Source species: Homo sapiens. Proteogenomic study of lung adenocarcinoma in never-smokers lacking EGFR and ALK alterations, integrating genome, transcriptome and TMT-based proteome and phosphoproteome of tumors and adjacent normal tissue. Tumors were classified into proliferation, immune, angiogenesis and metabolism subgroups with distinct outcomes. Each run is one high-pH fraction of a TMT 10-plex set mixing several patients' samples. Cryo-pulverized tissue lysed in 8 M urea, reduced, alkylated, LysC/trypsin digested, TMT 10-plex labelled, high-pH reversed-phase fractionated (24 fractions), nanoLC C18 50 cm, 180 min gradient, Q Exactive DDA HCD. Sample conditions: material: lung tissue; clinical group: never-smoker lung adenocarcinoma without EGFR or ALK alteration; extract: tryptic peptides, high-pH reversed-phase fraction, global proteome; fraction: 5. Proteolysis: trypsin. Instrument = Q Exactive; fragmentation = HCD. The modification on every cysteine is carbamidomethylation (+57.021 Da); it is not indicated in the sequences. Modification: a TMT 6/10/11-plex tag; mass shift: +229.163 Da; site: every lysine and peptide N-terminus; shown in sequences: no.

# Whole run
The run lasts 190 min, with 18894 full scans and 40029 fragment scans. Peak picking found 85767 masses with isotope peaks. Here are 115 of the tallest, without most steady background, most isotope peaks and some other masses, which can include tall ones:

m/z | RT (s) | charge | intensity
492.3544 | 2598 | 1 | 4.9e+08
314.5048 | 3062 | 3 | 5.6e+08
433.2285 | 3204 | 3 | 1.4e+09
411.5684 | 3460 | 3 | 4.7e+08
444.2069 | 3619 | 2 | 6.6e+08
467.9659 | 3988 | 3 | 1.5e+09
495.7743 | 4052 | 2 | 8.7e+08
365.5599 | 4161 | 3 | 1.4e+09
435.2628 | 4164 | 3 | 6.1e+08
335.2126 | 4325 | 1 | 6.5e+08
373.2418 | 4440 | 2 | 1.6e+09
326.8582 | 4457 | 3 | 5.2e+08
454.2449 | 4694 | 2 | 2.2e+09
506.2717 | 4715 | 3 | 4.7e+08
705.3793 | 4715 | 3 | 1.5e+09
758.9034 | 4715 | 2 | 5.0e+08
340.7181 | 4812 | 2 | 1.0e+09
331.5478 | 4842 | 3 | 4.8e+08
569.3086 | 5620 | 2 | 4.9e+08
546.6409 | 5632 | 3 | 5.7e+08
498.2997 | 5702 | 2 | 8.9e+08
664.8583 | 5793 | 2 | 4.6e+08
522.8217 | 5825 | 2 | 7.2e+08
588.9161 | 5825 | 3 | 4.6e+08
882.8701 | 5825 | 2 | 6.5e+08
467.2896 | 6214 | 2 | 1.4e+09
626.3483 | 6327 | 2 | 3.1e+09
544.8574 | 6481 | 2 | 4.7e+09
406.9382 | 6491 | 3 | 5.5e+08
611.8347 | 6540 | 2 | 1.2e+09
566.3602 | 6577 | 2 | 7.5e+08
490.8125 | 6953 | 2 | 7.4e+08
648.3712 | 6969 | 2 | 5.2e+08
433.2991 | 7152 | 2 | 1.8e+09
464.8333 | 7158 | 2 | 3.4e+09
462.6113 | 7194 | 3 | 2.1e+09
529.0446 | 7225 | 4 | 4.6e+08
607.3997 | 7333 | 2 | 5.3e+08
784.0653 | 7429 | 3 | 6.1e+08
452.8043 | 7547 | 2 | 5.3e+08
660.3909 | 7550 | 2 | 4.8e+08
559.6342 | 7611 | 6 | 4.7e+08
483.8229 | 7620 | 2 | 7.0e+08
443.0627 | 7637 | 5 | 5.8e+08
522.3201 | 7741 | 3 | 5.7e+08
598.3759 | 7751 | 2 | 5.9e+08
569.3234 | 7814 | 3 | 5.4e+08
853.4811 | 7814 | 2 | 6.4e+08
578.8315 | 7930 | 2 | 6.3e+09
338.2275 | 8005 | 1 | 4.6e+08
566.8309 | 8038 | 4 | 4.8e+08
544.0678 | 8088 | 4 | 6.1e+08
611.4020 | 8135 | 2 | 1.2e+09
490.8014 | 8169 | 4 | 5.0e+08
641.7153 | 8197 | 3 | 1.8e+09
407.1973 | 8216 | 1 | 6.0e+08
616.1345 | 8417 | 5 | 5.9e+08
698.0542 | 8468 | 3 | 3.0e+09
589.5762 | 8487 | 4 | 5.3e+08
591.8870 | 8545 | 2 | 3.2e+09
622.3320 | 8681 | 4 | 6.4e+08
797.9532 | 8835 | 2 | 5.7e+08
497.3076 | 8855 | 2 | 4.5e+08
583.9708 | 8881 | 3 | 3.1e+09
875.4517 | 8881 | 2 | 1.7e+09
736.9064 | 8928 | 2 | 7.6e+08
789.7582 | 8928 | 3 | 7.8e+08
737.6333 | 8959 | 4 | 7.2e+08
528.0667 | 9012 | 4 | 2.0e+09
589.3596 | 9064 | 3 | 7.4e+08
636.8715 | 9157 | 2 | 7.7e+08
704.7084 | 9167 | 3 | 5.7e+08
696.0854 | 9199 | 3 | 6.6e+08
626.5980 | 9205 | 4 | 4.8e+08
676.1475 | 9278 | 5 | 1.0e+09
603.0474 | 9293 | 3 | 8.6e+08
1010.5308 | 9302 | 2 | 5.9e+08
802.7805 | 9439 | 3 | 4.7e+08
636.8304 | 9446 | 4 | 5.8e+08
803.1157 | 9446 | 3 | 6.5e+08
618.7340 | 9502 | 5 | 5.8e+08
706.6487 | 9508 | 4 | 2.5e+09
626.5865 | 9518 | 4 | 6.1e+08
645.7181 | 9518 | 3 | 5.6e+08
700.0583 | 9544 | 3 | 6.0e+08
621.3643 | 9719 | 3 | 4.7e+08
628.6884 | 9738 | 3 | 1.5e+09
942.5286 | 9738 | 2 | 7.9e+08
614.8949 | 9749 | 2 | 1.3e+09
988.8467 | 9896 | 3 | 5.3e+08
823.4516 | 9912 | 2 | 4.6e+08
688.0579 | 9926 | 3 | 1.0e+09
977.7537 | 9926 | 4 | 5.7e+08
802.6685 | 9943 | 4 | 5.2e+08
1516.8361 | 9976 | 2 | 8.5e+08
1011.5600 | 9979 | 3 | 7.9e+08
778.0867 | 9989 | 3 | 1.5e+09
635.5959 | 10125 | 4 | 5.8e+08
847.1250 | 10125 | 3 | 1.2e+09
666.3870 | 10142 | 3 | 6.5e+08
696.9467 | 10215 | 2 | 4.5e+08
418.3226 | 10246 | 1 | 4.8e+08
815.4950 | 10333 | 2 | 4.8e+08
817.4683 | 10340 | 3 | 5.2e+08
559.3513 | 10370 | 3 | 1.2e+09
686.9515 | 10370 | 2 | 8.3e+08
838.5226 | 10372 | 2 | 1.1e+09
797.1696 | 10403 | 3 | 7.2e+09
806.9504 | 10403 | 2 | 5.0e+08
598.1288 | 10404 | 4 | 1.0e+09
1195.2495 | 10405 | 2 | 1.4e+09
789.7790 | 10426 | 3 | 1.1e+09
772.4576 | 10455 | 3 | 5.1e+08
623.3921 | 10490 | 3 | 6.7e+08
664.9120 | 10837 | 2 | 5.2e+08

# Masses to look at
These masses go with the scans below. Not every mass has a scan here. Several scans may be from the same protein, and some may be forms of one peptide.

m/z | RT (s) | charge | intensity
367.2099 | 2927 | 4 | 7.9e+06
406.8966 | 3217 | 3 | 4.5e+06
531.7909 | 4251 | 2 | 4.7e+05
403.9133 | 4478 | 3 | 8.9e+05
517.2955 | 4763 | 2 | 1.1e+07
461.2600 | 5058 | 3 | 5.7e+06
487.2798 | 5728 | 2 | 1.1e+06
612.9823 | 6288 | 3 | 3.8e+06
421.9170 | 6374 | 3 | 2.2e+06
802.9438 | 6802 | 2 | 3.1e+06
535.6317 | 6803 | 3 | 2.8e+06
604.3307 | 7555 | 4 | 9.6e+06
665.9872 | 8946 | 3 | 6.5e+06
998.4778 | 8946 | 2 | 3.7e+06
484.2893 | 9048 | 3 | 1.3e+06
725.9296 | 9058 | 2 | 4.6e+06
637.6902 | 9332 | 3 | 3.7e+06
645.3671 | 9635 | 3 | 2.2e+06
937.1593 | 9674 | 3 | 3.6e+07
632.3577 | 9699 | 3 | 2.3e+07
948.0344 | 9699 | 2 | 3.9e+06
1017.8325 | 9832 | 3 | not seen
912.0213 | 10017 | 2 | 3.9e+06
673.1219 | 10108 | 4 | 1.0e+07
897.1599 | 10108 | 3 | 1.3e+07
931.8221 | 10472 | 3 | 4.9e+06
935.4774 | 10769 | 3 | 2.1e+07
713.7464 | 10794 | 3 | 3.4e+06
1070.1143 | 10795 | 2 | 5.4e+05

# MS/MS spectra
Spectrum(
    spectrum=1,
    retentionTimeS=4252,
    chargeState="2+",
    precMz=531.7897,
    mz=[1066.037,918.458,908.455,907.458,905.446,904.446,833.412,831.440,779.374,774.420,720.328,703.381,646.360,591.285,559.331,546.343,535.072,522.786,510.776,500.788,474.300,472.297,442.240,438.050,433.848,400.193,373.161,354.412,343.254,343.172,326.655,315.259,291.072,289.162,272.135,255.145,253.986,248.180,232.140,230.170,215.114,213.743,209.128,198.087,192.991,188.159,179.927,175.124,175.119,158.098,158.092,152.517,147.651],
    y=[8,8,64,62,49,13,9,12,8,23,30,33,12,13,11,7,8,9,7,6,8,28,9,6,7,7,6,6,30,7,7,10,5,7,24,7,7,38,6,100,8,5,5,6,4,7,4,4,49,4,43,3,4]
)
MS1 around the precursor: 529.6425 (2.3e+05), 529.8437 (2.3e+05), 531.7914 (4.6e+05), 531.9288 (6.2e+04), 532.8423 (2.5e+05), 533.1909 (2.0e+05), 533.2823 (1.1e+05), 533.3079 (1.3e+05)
Assignments: y1 175.119, y2 232.140, y3 289.162, y7 591.285, y8 720.328, b1 343.254, b2 472.297, b3 559.331, b4 646.360, b5 703.381, b6 774.420, b7 831.440, y1-NH3 158.092, y2-NH3 215.114, y3-NH3 272.135, y4-NH3 343.172, y5-NH3 400.193, a1 315.259, parent-H2O++ 522.786, cleaved tag 230.170
Assignment: LESSGAGGR, confident, 99%
From: Myeloid leukemia factor 2 (MLF2, Q15773)

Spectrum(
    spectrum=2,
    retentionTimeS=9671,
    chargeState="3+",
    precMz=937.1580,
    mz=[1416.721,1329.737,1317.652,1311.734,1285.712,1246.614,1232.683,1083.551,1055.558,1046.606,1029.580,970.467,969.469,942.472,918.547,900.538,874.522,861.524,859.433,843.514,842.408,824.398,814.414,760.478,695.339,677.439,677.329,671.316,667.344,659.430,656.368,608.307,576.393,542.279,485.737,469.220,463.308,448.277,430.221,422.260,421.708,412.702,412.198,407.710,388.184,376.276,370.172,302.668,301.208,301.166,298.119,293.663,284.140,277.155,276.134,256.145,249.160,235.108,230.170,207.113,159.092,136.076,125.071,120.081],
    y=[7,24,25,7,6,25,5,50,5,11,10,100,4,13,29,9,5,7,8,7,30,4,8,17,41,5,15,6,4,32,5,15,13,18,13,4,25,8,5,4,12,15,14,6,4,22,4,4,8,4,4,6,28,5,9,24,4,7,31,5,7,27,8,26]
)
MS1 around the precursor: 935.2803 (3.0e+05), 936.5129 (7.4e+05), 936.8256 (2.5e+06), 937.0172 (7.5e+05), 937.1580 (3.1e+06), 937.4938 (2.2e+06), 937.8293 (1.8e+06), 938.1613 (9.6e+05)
Assignments: y1 376.276, y2 463.308, y3 576.393, y4 677.439, b1 301.208, b2 448.277, b3 608.307, b4 695.339, b5 842.408, b6 970.467, b7 1083.551, b8 1246.614, b9 1317.652, b10 1416.721, y4-H2O 659.430, y5-CH4SO 760.478, y6-CH4SO 861.524, y7-CH4SO 918.547, y8-CH4SO 1046.606, y9-CH4SO 1232.683, y10-CH4SO 1329.737, b4-H2O 677.329, b5-H2O 824.398, a4 667.344, a5 814.414, a6 942.472, a7 1055.558, int SF-CO 207.113, int SF 235.108, int IY-CO 249.160, int PW-CO 256.145, int FQ 276.134, int IY 277.155, int PW 284.140, int PWQ 412.198, int PWQG 469.220, Imm-F 120.081, Imm-Y 136.076, Imm-W 159.092, cleaved tag 230.170
Assignment: AFCSFQIYAVPWQGTM(+15.99)TLSK, probable, 90%
From: Cystatin-C (CST3, P01034)

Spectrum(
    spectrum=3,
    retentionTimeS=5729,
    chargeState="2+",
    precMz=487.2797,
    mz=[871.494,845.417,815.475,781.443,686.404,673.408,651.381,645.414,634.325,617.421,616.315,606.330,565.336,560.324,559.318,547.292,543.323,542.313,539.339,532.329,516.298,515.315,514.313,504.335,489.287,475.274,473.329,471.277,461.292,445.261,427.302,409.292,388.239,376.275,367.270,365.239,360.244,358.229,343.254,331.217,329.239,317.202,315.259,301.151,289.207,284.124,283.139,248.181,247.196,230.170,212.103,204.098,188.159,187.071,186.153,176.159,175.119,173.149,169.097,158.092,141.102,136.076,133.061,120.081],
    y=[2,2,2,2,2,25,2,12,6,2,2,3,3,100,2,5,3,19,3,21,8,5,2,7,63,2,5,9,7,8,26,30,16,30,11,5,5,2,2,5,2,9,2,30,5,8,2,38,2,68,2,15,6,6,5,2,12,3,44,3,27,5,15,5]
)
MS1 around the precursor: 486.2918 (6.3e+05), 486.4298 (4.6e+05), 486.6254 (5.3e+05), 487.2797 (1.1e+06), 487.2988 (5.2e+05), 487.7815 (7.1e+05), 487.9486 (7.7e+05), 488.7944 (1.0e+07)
Assignments: y1 133.061, y2 204.098, y3 301.151, b1 317.202, b2 388.239, b3 489.287, b4 560.324, b5 673.408, y2-NH3 187.071, y3-H2O 283.139, y3-NH3 284.124, b3-H2O 471.277, b4-H2O 542.313, a1 289.207, a2 360.244, a3 461.292, a4 532.329, a5 645.414, int PA-CO 141.102, int PA 169.097, cleaved tag 230.170
Assignment: SATAIPAN, confident, 99%
From: Protein CUSTOS (CUSTOS, Q96C57)

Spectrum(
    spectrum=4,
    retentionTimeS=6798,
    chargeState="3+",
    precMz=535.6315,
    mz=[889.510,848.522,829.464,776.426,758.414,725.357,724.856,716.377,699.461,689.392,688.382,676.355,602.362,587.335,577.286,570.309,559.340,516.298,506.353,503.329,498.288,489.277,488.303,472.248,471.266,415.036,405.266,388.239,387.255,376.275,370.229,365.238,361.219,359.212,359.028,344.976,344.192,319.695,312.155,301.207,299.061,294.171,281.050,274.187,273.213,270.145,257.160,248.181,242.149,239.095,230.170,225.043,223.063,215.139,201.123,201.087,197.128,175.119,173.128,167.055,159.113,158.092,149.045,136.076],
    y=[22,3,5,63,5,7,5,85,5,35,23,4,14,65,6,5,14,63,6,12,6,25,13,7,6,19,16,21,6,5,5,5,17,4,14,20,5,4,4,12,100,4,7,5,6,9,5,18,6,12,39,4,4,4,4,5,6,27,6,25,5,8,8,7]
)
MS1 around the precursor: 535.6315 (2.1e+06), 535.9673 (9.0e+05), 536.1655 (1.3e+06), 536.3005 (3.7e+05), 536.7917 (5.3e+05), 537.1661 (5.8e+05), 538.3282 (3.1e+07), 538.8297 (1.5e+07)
Assignments: y1 175.119, y2 274.187, y3 361.219, y4 489.277, y5 602.362, y6 689.392, y7 776.426, y8 889.510, b1 301.207, b2 388.239, b3 516.298, b4 587.335, b5 716.377, b6 829.464, y1-NH3 158.092, y2-NH3 257.160, y3-NH3 344.192, y4-H2O 471.266, y4-NH3 472.248, y7-H2O 758.414, b2-H2O 370.229, b3-H2O 498.288, b4-NH3 570.309, a1 273.213, a3 488.303, a4 559.340, a5 688.382, int IS-CO 173.128, int AE 201.087, int IS 201.123, int LQ 242.149, cleaved tag 230.170
Assignment: ASQAEISSLQSVR, confident, 99%
From: Golgin subfamily A member 3 (GOLGA3, Q08378)

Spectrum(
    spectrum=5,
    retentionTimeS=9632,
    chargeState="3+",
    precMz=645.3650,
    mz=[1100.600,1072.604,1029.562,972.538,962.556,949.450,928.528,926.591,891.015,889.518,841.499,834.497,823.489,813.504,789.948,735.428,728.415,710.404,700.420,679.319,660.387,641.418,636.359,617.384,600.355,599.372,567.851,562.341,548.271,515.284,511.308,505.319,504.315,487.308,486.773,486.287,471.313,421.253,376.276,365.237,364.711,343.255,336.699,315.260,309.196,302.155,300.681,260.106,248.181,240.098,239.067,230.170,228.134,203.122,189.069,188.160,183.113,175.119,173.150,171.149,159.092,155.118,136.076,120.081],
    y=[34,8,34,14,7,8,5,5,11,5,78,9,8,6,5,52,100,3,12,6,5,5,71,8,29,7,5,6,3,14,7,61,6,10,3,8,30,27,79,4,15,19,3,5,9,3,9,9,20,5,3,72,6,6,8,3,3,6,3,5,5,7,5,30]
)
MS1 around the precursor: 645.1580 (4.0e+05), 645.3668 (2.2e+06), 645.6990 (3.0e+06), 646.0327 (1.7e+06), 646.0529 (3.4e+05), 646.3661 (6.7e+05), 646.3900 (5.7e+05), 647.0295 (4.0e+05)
Assignments: y1 376.276, y2 505.319, y3 636.359, y4 735.428, y5 834.497, y7 962.556, b1 343.255, b2 471.313, b3 600.355, b4 728.415, b5 841.499, b6 972.538, b7 1029.562, b8 1100.600, y2-H2O 487.308, b4-H2O 710.404, b5-H2O 823.489, a1 315.260, a4 700.420, a5 813.504, a8 1072.604, int MG 189.069, int GAV 228.134, int MGA 260.106, int LMG 302.155, cleaved tag 230.170
Assignment: LQEQLMGAVVMEK, confident, 99%
From: Vacuolar protein sorting-associated protein 4A (VPS4A, Q9UN37)

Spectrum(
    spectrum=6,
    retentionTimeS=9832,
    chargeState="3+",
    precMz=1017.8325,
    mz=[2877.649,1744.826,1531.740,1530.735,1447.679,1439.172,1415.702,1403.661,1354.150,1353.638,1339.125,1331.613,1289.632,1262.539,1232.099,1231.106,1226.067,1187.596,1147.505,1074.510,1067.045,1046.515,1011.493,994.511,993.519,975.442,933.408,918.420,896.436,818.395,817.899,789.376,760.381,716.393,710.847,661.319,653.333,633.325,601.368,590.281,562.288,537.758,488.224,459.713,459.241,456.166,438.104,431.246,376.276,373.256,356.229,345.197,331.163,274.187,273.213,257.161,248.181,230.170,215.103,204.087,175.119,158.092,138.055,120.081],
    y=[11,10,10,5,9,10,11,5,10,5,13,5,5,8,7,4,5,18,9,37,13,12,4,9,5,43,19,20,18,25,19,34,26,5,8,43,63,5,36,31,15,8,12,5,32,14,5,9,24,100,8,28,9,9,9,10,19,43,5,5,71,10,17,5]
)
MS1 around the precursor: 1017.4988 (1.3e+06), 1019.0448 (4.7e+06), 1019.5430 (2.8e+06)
Assignments: y1 175.119, y2 274.187, y3 373.256, y5 601.368, y6 716.393, y11++ 653.333, y12++ 710.847, y13++ 760.381, y14++ 817.899, b1 345.197, b2 459.241, b3 590.281, b4 661.319, b5 789.376, b6 918.420, b7 975.442, b8 1074.510, b9 1187.596, b11 1415.702, b12 1530.735, b14 1744.826, b22++ 1339.125, y1-NH3 158.092, y2-NH3 257.161, y3-NH3 356.229, y12-NH3 1403.661, a2 431.246, a3 562.288, a4 633.325, a8 1046.515, parent-NH3+++ 1011.493, int DV 215.103, cleaved tag 230.170, y14++ iso1 818.395, b12 iso1 1531.740
Assignment: DNMAQEGVILDDVDSSVCRDLDVVR at M+2, confident, 99%
From: N-terminal Xaa-Pro-Lys N-methyltransferase 1 (NTMT1, Q9BV86)

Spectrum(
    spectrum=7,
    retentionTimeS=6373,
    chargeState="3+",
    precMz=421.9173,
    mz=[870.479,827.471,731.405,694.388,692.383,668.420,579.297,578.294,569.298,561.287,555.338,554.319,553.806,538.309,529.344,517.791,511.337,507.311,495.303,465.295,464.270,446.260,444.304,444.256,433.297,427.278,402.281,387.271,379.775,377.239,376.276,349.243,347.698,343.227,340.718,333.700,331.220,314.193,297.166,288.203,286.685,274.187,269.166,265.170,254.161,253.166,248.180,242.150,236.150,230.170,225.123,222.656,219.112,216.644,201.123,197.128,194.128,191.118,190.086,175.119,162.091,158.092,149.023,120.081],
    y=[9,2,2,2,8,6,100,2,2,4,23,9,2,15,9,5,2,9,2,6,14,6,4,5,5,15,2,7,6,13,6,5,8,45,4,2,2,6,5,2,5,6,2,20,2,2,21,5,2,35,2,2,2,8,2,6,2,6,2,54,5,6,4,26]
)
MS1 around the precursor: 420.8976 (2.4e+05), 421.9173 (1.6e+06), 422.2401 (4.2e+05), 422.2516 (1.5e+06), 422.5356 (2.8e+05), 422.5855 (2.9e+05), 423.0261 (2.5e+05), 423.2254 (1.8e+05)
Assignments: y1 175.119, y2 331.220, y3 444.304, y3++ 222.656, y4++ 286.685, y5++ 343.227, y7++ 444.256, b1 377.239, b2 464.270, b3 579.297, b4 692.383, y1-NH3 158.092, y2-NH3 314.193, y3-NH3 427.278, y4-NH3 555.338, y5-NH3 668.420, y7-NH3 870.479, b2-H2O 446.260, b3-H2O 561.287, a1 349.243, int IQ 242.150, int IQIR 511.337, Imm-F 120.081, cleaved tag 230.170
Assignment: FSDIQIRR, confident, 99%
From: C-1-tetrahydrofolate synthase, cytoplasmic (MTHFD1, P11586)

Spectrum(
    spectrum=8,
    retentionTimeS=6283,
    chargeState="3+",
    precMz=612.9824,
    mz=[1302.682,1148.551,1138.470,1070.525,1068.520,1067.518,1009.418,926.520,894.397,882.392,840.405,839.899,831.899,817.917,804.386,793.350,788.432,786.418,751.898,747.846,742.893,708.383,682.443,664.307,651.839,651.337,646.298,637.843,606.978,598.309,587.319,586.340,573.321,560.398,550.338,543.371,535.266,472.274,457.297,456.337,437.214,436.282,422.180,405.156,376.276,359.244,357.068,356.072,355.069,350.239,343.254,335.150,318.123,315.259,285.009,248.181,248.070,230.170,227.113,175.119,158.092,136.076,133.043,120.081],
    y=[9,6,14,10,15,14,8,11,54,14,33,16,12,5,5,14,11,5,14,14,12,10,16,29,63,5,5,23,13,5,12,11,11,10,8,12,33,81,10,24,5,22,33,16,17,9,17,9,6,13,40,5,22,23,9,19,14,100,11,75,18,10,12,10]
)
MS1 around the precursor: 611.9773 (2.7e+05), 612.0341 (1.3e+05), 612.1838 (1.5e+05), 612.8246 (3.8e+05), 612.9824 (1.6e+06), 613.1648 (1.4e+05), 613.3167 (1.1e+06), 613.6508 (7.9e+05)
Assignments: y1 175.119, y2 335.150, y3 422.180, y4 535.266, y5 664.307, y6 793.350, y7 894.397, y8 1009.418, y9 1138.470, y12++ 747.846, b1 343.254, b2 456.337, b3 543.371, b4++ 350.239, b6++ 472.274, b8++ 587.319, b9 1302.682, b9++ 651.839, b10++ 708.383, b11++ 751.898, y1-NH3 158.092, y2-NH3 318.123, y3-NH3 405.156, y5-H2O 646.298, b4-NH3 682.443, b6-NH3 926.520, b11-H2O++ 742.893, a1 315.259, parent-H2O+++ 606.978, int SC 248.070, Imm-C(cam) 133.043, cleaved tag 230.170
Assignment: ILSREDTEEISCR, confident, 99%
From: B-cell lymphoma/leukemia 10 (BCL10, O95999)

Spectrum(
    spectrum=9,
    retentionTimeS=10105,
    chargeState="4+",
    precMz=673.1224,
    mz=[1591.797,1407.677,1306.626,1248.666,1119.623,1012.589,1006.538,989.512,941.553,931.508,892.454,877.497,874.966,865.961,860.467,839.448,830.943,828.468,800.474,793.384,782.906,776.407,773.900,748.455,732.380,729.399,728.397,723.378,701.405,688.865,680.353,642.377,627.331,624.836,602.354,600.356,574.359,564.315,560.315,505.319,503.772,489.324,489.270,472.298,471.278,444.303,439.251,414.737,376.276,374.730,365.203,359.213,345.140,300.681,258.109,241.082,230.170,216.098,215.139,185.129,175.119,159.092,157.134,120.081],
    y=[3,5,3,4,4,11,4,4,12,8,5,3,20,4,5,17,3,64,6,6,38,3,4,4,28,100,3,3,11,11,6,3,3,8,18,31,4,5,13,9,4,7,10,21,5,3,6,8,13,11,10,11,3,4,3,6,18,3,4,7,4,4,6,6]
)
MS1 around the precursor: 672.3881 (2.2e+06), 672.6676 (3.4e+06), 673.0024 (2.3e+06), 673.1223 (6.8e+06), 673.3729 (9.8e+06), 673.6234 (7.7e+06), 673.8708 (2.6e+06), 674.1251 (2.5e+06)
Assignments: y1 376.276, y2 505.319, y4 748.455, y4++ 374.730, y5 877.497, y5++ 439.251, y6 1006.538, y6++ 503.772, y7 1119.623, y7++ 560.315, y8 1248.666, y8++ 624.836, y9++ 688.865, y10++ 732.380, y11++ 782.906, y12++ 839.448, y13++ 874.966, y14++ 931.508, b1 359.213, b2 472.298, b3 600.356, b4 729.399, b5 828.468, b6 941.553, b7 1012.589, y5-NH3 860.467, y6-NH3 989.512, y9-NH3++ 680.353, y10-H2O++ 723.378, y11-H2O++ 773.900, y13-H2O++ 865.961, a2 444.303, a4 701.405, a5 800.474, int IA-CO 157.134, int IA 185.129, int LT 215.139, int SQ 216.098, int QE 258.109, int SQE 345.140, cleaved tag 230.170
Assignment: ELQEVIALTSQELEESREK, confident, 99%
From: Golgin subfamily A member 3 (GOLGA3, Q08378)

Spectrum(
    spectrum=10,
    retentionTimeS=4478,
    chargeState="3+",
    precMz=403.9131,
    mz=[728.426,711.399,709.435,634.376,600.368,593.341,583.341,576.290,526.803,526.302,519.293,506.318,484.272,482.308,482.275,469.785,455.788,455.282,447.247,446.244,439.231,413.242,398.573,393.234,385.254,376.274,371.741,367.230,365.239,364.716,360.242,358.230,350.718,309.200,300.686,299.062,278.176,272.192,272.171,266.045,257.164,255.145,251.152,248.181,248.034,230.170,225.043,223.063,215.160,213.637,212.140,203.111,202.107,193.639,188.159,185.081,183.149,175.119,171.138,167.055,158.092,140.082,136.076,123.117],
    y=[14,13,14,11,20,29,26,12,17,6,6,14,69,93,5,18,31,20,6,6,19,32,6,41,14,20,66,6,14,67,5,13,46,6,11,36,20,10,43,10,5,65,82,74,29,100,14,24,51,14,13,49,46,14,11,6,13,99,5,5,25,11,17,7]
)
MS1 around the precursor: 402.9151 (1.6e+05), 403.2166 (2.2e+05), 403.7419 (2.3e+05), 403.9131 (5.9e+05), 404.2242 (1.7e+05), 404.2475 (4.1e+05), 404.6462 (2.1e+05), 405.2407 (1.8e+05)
Assignments: y1 175.119, y2 272.171, y3 385.254, y4 482.308, y6 709.435, b1++ 193.639, b2++ 251.152, b3 600.368, b3++ 300.686, b4 728.426, b4++ 364.716, b5++ 413.242, b6++ 469.785, y1-NH3 158.092, y2-NH3 255.145, y5-NH3 593.341, b2-NH3 484.272, b3-NH3 583.341, b4-NH3 711.399, cleaved tag 230.170
Assignment: RDVQPLPR, confident, 99%
From: Ankyrin repeat domain-containing protein SOWAHC (SOWAHC, Q53LP3)

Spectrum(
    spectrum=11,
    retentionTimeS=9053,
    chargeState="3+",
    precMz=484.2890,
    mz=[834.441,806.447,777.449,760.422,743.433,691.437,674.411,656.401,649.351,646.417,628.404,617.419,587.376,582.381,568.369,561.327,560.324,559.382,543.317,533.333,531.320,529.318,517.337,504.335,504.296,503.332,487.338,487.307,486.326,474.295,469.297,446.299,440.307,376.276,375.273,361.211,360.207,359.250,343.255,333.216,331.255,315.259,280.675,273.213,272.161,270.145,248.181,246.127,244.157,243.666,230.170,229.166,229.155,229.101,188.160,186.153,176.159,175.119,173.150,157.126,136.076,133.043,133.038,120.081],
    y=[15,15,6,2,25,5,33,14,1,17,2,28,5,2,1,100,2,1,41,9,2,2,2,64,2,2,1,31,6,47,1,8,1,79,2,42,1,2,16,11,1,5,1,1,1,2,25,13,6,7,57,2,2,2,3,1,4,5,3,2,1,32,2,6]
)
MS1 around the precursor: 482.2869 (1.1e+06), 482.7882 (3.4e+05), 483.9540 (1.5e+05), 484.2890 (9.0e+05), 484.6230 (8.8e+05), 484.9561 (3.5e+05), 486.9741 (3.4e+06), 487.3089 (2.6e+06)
Assignments: y1 376.276, y2 504.335, y3 617.419, y4 777.449, b1 361.211, b2 474.295, b3 561.327, b4 674.411, b5 834.441, y1-NH3 359.250, y2-H2O 486.326, y2-NH3 487.307, y2-NH3++ 244.157, y4-NH3 760.422, b3-H2O 543.317, b4-H2O 656.401, a1 333.216, a2 446.299, a3 533.333, a4 646.417, a5 806.447, Imm-C(cam) 133.043, cleaved tag 230.170
Assignment: MISLCLQK, confident, 99%
From: Serine/threonine-protein kinase OSR1 (OXSR1, O95747)

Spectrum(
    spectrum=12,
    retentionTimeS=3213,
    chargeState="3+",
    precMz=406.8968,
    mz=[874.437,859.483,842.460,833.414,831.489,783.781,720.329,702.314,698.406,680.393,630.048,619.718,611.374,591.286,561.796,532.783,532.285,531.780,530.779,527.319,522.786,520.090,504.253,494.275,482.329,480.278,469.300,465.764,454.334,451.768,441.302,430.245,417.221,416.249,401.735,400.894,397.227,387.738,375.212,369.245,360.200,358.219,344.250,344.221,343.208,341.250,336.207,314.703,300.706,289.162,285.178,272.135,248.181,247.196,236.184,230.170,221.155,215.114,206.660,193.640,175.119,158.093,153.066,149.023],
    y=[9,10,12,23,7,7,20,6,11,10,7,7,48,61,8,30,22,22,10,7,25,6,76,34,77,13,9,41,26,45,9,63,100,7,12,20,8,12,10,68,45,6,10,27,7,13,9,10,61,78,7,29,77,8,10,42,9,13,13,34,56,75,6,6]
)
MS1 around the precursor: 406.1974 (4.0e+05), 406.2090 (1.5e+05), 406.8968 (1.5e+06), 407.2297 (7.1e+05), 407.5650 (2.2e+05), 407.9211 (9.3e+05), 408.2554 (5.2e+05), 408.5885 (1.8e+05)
Relative to scan 1, this peptide measures about 156.10 Da heavier. Shared peaks include scan 1's y1, y3, y7 and y8. Shifted by that mass: that scan's b5 to 859.483 (b6 here).
Assignments: y1 175.119, y3 289.162, y4 360.200, y5 417.221, y6 504.253, y7 591.286, y8 720.329, y9 833.414, b1++ 193.640, b3++ 314.703, b4++ 358.219, b5++ 401.735, b6 859.483, b6++ 430.245, b7++ 465.764, b8++ 494.275, b9++ 522.786, y1-NH3 158.093, y2-NH3 215.114, y3-NH3 272.135, y8-H2O 702.314, b2-NH3 482.329, b3-NH3 611.374, b4-NH3 698.406, b6-NH3 842.460, a6 831.489, parent-H2O+++ 400.894, cleaved tag 230.170
Assignment: RLESSGAGGR, confident, 99%
From: Myeloid leukemia factor 2 (MLF2, Q15773)

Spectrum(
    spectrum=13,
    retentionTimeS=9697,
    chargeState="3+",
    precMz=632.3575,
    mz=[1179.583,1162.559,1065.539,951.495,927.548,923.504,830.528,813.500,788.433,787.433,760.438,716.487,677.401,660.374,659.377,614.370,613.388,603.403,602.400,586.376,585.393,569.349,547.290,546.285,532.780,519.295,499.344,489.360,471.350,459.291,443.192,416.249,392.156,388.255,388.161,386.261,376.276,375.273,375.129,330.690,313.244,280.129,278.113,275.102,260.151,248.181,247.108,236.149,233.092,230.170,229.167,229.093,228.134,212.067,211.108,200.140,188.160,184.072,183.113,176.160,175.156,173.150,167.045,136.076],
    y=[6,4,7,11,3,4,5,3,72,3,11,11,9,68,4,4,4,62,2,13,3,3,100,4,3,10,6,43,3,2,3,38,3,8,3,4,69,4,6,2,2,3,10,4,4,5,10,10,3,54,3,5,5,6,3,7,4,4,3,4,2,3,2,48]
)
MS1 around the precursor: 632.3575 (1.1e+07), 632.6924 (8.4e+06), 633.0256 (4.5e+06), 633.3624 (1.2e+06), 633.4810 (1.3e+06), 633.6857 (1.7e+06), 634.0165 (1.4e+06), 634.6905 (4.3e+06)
Assignments: y1 376.276, y2 489.360, y3 603.403, y4 716.487, y5 830.528, b1 416.249, b2 547.290, b3 660.374, b4 788.433, b5 951.495, b6 1065.539, b7 1179.583, y2-H2O 471.350, y3-H2O 585.393, y3-NH3 586.376, y5-NH3 813.500, y6-NH3 927.548, b7-NH3 1162.559, a1 388.255, a2 519.295, a4 760.438, a5 923.504, int NL-CO 200.140, int NL 228.134, int NN 229.093, int YN 278.113, int YNN 392.156, Imm-Y 136.076, cleaved tag 230.170
Assignment: WMIQYNNLNLK, confident, 99%
From: C-1-tetrahydrofolate synthase, cytoplasmic (MTHFD1, P11586)

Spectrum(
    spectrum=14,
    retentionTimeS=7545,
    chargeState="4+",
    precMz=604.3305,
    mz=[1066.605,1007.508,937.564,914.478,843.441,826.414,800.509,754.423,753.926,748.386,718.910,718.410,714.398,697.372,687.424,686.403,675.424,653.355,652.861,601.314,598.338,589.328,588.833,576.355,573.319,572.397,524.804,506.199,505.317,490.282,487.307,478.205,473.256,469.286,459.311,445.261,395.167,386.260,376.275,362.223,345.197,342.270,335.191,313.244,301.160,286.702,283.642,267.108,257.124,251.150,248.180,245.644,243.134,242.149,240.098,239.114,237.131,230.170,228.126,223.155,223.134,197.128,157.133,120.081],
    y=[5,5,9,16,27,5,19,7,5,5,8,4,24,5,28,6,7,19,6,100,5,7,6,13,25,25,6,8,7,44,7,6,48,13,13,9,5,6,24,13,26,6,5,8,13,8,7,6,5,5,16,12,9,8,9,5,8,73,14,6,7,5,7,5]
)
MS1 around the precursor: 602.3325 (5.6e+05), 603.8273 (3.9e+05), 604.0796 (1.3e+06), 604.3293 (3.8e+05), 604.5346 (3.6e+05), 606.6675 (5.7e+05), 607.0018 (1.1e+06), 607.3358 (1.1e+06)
Assignments: y1 376.275, b1 345.197, b2 473.256, b3 601.314, b4 714.398, b5 843.441, b6 914.478, y2-CH4SO 459.311, y3-CH4SO 572.397, y4-CH4SO 687.424, y5-CH4SO 800.509, y6-CH4SO 937.564, y7-CH4SO 1066.605, b4-NH3 697.372, b5-NH3 826.414, a2 445.261, a3 573.319, a4 686.403, int QEH 395.167, cleaved tag 230.170
Assignment: DQQLEALQQEHLDLM(+15.99)K at M+1, likely, 70%
From: Golgin subfamily A member 3 (GOLGA3, Q08378), if the peptide is right

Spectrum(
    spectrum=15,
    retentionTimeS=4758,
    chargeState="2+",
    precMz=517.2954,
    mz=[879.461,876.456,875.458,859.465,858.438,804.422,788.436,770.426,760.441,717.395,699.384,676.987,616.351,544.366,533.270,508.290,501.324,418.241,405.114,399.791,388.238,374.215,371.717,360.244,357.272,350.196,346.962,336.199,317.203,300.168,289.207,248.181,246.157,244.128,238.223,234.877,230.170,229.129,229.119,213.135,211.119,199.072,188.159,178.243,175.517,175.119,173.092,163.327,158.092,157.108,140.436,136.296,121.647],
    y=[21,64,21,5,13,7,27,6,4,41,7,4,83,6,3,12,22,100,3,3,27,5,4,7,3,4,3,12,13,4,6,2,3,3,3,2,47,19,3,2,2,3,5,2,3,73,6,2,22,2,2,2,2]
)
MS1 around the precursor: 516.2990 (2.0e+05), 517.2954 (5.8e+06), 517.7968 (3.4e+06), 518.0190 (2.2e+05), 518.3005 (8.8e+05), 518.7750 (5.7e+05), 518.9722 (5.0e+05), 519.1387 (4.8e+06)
Assignments: y1 175.119, y2 246.157, y4 418.241, y5 533.270, b1 317.203, b2 388.238, b3 501.324, b4 616.351, b5 717.395, b6 788.436, b7 859.465, y1-H2O 157.108, y1-NH3 158.092, y2-NH3 229.129, y3-NH3 300.168, y7-H2O++ 350.196, b5-H2O 699.384, b6-H2O 770.426, a1 289.207, a2 360.244, a6 760.441, parent-H2O++ 508.290, int TA 173.092, int LD 229.119, int TAA 244.128, cleaved tag 230.170
Assignment: SALDTAAR, confident, 99%
From: Protein FAM3C (FAM3C, Q92520)

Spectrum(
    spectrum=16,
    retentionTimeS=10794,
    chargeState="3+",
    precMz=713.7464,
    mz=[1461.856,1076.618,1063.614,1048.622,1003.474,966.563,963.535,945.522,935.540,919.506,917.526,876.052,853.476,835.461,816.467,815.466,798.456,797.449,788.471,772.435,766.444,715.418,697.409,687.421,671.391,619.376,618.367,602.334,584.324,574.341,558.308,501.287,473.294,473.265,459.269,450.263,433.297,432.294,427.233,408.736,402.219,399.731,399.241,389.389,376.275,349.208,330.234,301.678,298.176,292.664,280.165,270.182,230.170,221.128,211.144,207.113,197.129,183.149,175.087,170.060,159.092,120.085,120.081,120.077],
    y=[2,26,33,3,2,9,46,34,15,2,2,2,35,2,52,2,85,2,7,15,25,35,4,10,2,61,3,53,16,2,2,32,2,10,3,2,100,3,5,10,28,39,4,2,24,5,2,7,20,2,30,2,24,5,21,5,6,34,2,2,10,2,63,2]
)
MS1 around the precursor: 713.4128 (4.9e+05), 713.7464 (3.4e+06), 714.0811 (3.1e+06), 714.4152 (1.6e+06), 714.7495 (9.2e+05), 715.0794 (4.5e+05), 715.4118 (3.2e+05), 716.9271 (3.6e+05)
Assignments: y1 376.275, y2 433.297, y3 619.376, y4 766.444, y5 853.476, y6 966.563, y7 1063.614, b2 402.219, b3 501.287, b4 602.334, b5 715.418, b6 816.467, b7 963.535, b8 1076.618, y3-NH3++ 301.678, y5-H2O 835.461, b4-H2O 584.324, b5-H2O 697.409, b6-H2O 798.456, b7-H2O 945.522, a3 473.294, a4 574.341, a5 687.421, a6 788.471, a7 935.540, a8 1048.622, int LP-CO 183.149, int LP 211.144, int PLS-H2O 280.165, int PLS 298.176, Imm-F 120.081, Imm-W 159.092, cleaved tag 230.170
Assignment: GDVTLTFLPLSFWGK, confident, 99%
From: CD109 antigen (CD109, Q6YHK3)

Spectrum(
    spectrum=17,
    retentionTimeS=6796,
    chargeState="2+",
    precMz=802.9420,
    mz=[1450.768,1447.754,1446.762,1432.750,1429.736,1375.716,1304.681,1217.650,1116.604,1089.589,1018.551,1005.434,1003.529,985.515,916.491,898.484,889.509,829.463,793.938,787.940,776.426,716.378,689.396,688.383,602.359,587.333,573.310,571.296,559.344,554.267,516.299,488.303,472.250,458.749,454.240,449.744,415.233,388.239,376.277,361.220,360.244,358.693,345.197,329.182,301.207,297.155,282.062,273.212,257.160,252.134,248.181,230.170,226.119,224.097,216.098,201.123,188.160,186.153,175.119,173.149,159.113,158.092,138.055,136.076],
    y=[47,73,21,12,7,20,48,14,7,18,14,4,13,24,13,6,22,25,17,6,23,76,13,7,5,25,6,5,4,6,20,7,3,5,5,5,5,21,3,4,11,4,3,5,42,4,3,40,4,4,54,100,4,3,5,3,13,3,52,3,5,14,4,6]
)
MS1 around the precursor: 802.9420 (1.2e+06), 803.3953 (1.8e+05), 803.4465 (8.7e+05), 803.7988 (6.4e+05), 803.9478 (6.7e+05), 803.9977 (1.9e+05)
The same neutral mass as scan 4, in a different charge state and at about the same time. Shared peaks include that scan's b5, b6, y1, y3, y5, y6, y7 and y8.
Assignments: y1 175.119, y3 361.220, y5 602.359, y6 689.396, y6++ 345.197, y7 776.426, y8 889.509, y9 1018.551, y10 1089.589, y11 1217.650, y12 1304.681, b1 301.207, b2 388.239, b3 516.299, b4 587.333, b5 716.378, b6 829.463, b7 916.491, b8 1003.529, b9 1116.604, y1-NH3 158.092, y2-NH3 257.160, y4-NH3 472.250, b7-H2O 898.484, b8-H2O 985.515, a1 273.212, a2 360.244, a3 488.303, a4 559.344, a5 688.383, parent-H2O++ 793.938, int IS 201.123, int SQ 216.098, int SLQ 329.182, cleaved tag 230.170
Assignment: ASQAEISSLQSVR, confident, 99%
From: Golgin subfamily A member 3 (GOLGA3, Q08378)

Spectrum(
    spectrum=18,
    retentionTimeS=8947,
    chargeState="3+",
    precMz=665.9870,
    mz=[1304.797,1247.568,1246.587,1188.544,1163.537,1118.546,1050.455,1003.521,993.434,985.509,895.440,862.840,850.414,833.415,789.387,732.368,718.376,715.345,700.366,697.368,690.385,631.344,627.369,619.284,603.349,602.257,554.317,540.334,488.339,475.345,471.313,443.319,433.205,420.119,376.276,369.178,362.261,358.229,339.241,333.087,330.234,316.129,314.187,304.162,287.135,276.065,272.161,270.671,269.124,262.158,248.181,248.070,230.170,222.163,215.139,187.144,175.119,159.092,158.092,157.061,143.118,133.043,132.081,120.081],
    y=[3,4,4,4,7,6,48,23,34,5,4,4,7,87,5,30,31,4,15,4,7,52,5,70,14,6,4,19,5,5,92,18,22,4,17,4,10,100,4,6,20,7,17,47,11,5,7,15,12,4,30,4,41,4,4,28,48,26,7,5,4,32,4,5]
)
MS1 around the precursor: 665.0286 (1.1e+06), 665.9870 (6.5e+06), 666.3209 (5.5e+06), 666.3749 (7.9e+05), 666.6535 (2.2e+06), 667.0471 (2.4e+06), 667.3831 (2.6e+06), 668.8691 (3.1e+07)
Assignments: y1 175.119, y2 304.162, y3 433.205, y4 619.284, y5 732.368, y6 833.415, y8 1003.521, y9 1118.546, b1 358.229, b2 471.313, b3 631.344, b4 718.376, b6 993.434, b7 1050.455, b8 1163.537, y1-NH3 158.092, y2-NH3 287.135, y4-NH3 602.257, y5-NH3 715.345, y8-H2O 985.509, b4-H2O 700.366, b9-H2O 1246.587, b9-NH3 1247.568, a1 330.234, a2 443.319, a3 603.349, a4 690.385, int LT-CO 187.144, int LT 215.139, int CS 248.070, int GLT 272.161, int CD 276.065, int WE 316.129, int CDG 333.087, int SCDG 420.119, Imm-C(cam) 133.043, Imm-W 159.092, cleaved tag 230.170
Assignment: QICSCDGLTIWEER, confident, 99%
From: Copper chaperone for superoxide dismutase (CCS, O14618)

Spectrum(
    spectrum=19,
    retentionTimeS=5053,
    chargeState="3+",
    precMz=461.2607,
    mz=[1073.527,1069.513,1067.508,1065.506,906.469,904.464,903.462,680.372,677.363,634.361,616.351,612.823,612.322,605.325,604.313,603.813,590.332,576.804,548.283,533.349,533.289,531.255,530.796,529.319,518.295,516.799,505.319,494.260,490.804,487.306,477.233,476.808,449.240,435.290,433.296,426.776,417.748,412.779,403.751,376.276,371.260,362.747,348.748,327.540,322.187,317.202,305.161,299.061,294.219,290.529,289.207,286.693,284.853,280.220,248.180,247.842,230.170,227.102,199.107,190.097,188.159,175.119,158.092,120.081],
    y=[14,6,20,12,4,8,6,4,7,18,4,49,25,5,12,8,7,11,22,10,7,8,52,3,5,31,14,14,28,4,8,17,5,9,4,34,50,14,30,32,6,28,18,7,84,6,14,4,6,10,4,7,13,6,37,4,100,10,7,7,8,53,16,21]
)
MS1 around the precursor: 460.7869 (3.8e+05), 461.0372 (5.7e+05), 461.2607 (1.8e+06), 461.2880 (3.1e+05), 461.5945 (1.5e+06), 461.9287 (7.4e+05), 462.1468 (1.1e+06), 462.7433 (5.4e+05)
Assignments: y1 175.119, y2 322.187, y4 548.283, y6++ 533.289, b1 317.202, b2 477.233, b3++ 417.748, b5++ 530.796, y1-NH3 158.092, y2-NH3 305.161, y4-NH3 531.255, a1 289.207, a2 449.240, Imm-F 120.081, cleaved tag 230.170
Assignment: SCKPEFR, probable, 95%
From: EGF domain-specific O-linked N-acetylglucosamine transferase (EOGT, Q5NDL2)

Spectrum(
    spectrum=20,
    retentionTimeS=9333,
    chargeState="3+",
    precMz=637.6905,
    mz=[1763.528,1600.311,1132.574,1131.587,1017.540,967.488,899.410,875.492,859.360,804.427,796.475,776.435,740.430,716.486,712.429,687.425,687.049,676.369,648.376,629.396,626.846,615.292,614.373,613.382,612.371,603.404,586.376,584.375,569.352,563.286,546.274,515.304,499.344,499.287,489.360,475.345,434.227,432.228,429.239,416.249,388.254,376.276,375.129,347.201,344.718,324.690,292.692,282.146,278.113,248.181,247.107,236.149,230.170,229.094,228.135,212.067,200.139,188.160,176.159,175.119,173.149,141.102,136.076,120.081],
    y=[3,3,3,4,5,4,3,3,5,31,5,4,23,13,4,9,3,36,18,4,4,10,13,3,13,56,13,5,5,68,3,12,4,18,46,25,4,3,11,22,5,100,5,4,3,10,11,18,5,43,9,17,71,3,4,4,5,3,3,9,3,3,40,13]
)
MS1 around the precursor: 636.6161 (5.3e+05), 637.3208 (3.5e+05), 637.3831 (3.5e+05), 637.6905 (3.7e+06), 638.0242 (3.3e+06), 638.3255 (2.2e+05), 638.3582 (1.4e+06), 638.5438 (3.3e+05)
Relative to scan 13, this peptide measures about 16.00 Da heavier. Recurring here: scan 13's b1, y1, y2, y3 and y4. Shifted by that mass: scan 13's b2 to 563.286, b3 to 676.369, b4 to 804.427, b5 to 967.488.
Assignments: y1 376.276, y2 489.360, y3 603.404, y4 716.486, b1 416.249, b2 563.286, b3 676.369, b4 804.427, b5 967.488, y3-NH3 586.376, b2-CH4SO 499.287, b3-CH4SO 612.371, b4-CH4SO 740.430, b6-CH4SO 1017.540, a1 388.254, a3 648.376, a4 776.435, int NL-CO 200.139, int NL 228.135, int NN 229.094, int YN 278.113, Imm-Y 136.076, cleaved tag 230.170
Assignment: WM(+15.99)IQYNNLNLK, confident, 99%
From: C-1-tetrahydrofolate synthase, cytoplasmic (MTHFD1, P11586)

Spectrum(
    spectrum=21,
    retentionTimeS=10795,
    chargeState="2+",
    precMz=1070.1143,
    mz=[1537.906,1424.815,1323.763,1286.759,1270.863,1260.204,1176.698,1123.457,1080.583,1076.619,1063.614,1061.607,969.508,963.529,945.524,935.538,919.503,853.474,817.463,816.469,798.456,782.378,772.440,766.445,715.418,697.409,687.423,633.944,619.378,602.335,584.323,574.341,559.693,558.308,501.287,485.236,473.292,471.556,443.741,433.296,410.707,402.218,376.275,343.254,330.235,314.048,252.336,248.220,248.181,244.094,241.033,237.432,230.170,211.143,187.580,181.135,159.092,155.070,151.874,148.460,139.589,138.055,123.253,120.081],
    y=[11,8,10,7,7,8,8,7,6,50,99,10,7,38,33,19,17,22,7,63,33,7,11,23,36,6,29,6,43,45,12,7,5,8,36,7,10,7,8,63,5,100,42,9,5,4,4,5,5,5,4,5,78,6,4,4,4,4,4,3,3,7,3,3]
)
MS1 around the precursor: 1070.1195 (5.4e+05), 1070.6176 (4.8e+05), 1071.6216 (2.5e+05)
Same neutral mass as scan 16, in a different charge state and at about the same time. Recurring here: scan 16's b7, b8, y1, y2, y3, y4, y5 and y7.
Assignments: y1 376.275, y2 433.296, y3 619.378, y4 766.445, y5 853.474, y7 1063.614, y8 1176.698, y9 1323.763, y10 1424.815, y11 1537.906, b2 402.218, b3 501.287, b4 602.335, b5 715.418, b6 816.469, b7 963.529, b8 1076.619, b10 1286.759, b4-H2O 584.323, b5-H2O 697.409, b6-H2O 798.456, b7-H2O 945.524, a3 473.292, a4 574.341, a5 687.423, a7 935.538, parent-NH3++ 1061.607, int LP 211.143, Imm-F 120.081, Imm-W 159.092, cleaved tag 230.170
Assignment: GDVTLTFLPLSFWGK, confident, 99%
From: CD109 antigen (CD109, Q6YHK3)

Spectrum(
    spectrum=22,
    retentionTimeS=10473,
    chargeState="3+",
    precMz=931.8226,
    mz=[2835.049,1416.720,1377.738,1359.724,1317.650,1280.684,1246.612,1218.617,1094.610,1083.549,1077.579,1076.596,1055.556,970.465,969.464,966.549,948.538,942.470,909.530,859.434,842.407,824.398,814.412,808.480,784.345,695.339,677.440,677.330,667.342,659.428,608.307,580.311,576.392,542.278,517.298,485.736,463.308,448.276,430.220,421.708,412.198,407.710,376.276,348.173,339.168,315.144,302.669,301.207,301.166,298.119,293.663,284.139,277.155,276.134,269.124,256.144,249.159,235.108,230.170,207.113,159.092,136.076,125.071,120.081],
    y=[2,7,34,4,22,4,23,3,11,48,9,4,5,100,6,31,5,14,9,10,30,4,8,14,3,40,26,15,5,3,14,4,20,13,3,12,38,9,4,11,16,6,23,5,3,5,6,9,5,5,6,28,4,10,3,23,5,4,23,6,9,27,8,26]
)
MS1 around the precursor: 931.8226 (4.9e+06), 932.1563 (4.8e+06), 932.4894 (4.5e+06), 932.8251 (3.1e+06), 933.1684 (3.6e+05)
Compared with scan 2, the neutral mass is about 16.01 Da lighter. Recurring here: that scan's b7, b8, b9, b10, y1, y2, y3 and y4.
Assignments: y1 376.276, y2 463.308, y3 576.392, y4 677.440, y5 808.480, y6 909.530, y7 966.549, y8 1094.610, y9 1280.684, y10 1377.738, b1 301.207, b2 448.276, b3 608.307, b4 695.339, b5 842.407, b6 970.465, b7 1083.549, b8 1246.612, b9 1317.650, b10 1416.720, y4-H2O 659.428, y7-H2O 948.538, y8-H2O 1076.596, y8-NH3 1077.579, y10-H2O 1359.724, b4-H2O 677.330, b5-H2O 824.398, a3 580.311, a4 667.342, a5 814.412, a6 942.470, a7 1055.556, a8 1218.617, int SF-CO 207.113, int SF 235.108, int IY-CO 249.159, int PW-CO 256.144, int FQ 276.134, int IY 277.155, int PW 284.139, int WQ 315.144, int PWQ 412.198, Imm-F 120.081, Imm-Y 136.076, Imm-W 159.092, cleaved tag 230.170
Assignment: AFCSFQIYAVPWQGTMTLSK, confident, 99%
From: Cystatin-C (CST3, P01034)

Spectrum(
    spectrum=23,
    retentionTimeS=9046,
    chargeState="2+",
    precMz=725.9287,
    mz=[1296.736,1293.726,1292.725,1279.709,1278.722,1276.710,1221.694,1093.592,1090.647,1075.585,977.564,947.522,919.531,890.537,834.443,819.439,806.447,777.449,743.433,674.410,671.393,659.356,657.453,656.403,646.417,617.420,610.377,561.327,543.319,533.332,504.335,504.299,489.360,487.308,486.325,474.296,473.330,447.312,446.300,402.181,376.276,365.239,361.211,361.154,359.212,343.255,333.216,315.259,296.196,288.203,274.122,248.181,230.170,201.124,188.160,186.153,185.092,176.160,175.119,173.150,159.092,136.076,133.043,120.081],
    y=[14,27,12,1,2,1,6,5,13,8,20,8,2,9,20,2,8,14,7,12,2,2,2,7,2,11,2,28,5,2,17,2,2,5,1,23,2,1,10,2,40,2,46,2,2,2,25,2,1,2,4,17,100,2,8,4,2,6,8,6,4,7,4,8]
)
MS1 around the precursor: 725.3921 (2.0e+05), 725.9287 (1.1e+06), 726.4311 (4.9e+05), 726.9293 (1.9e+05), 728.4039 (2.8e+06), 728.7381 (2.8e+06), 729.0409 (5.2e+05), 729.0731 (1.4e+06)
The same neutral mass as scan 11, at another charge and at about the same time. The peaks in common include scan 11's b2, b3, b4, b5, y1, y2, y3 and y4.
Assignments: y1 376.276, y2 504.335, y3 617.420, y4 777.449, y5 890.537, y6 977.564, y7 1090.647, b1 361.211, b2 474.296, b3 561.327, b4 674.410, b5 834.443, b6 947.522, b7 1075.585, y2-H2O 486.325, y2-NH3 487.308, b3-H2O 543.319, b4-H2O 656.403, a1 333.216, a2 446.300, a3 533.332, a4 646.417, a5 806.447, a6 919.531, int IS 201.124, int LC 274.122, int SLC 361.154, int CLQ 402.181, Imm-C(cam) 133.043, cleaved tag 230.170
Assignment: MISLCLQK, confident, 99%
From: Serine/threonine-protein kinase OSR1 (OXSR1, O95747)

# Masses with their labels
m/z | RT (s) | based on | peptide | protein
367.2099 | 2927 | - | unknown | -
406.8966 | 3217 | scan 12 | RLESSGAGGR | MLF2
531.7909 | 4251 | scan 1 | LESSGAGGR | MLF2
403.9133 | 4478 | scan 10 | RDVQPLPR | SOWAHC
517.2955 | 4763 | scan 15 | SALDTAAR | FAM3C
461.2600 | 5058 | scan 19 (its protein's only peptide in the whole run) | SCKPEFR | EOGT (rests on one peptide)
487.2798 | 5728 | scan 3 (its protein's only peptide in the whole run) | SATAIPAN | CUSTOS (rests on one peptide)
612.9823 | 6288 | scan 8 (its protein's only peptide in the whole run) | ILSREDTEEISCR | BCL10 (rests on one peptide)
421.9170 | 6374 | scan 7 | FSDIQIRR | MTHFD1
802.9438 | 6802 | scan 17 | ASQAEISSLQSVR | GOLGA3
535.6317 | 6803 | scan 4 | ASQAEISSLQSVR | GOLGA3
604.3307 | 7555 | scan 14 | DQQLEALQQEHLDLM(+15.99)K at M+1 (uncertain) | GOLGA3, if the peptide is right
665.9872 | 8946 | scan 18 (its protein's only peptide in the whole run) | QICSCDGLTIWEER | CCS (rests on one peptide)
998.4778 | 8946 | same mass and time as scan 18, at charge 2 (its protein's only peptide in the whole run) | QICSCDGLTIWEER | CCS (rests on one peptide)
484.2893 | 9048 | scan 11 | MISLCLQK | OXSR1
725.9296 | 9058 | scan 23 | MISLCLQK | OXSR1
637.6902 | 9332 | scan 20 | WM(+15.99)IQYNNLNLK | MTHFD1
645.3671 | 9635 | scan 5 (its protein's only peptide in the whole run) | LQEQLMGAVVMEK | VPS4A (rests on one peptide)
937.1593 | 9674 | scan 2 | AFCSFQIYAVPWQGTM(+15.99)TLSK | CST3
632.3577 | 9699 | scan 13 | WMIQYNNLNLK | MTHFD1
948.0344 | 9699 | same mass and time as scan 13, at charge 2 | WMIQYNNLNLK | MTHFD1
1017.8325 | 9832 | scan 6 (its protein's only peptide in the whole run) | DNMAQEGVILDDVDSSVCRDLDVVR at M+2 | NTMT1 (rests on one peptide)
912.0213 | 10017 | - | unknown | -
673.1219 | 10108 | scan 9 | ELQEVIALTSQELEESREK | GOLGA3
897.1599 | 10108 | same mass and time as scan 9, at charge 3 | ELQEVIALTSQELEESREK | GOLGA3
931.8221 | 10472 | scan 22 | AFCSFQIYAVPWQGTMTLSK | CST3
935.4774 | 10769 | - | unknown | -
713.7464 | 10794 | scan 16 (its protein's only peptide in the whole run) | GDVTLTFLPLSFWGK | CD109 (rests on one peptide)
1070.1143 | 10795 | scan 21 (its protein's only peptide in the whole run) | GDVTLTFLPLSFWGK | CD109 (rests on one peptide)

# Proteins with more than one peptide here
- Scans 1 and 12: 2 peptides of Myeloid leukemia factor 2 (MLF2, Q15773). These scans cover residues 213-222 of its 248 residues.
- Scans 4, 9 and 17: 2 peptides of Golgin subfamily A member 3 (GOLGA3, Q08378). These scans cover residues 563-575 and 1064-1082 of its 1498 residues. Scan 14 may belong here too.
- Scans 7, 13 and 20: 2 peptides of C-1-tetrahydrofolate synthase, cytoplasmic (MTHFD1, P11586). These scans cover residues 303-313 and 489-496 of its 935 residues.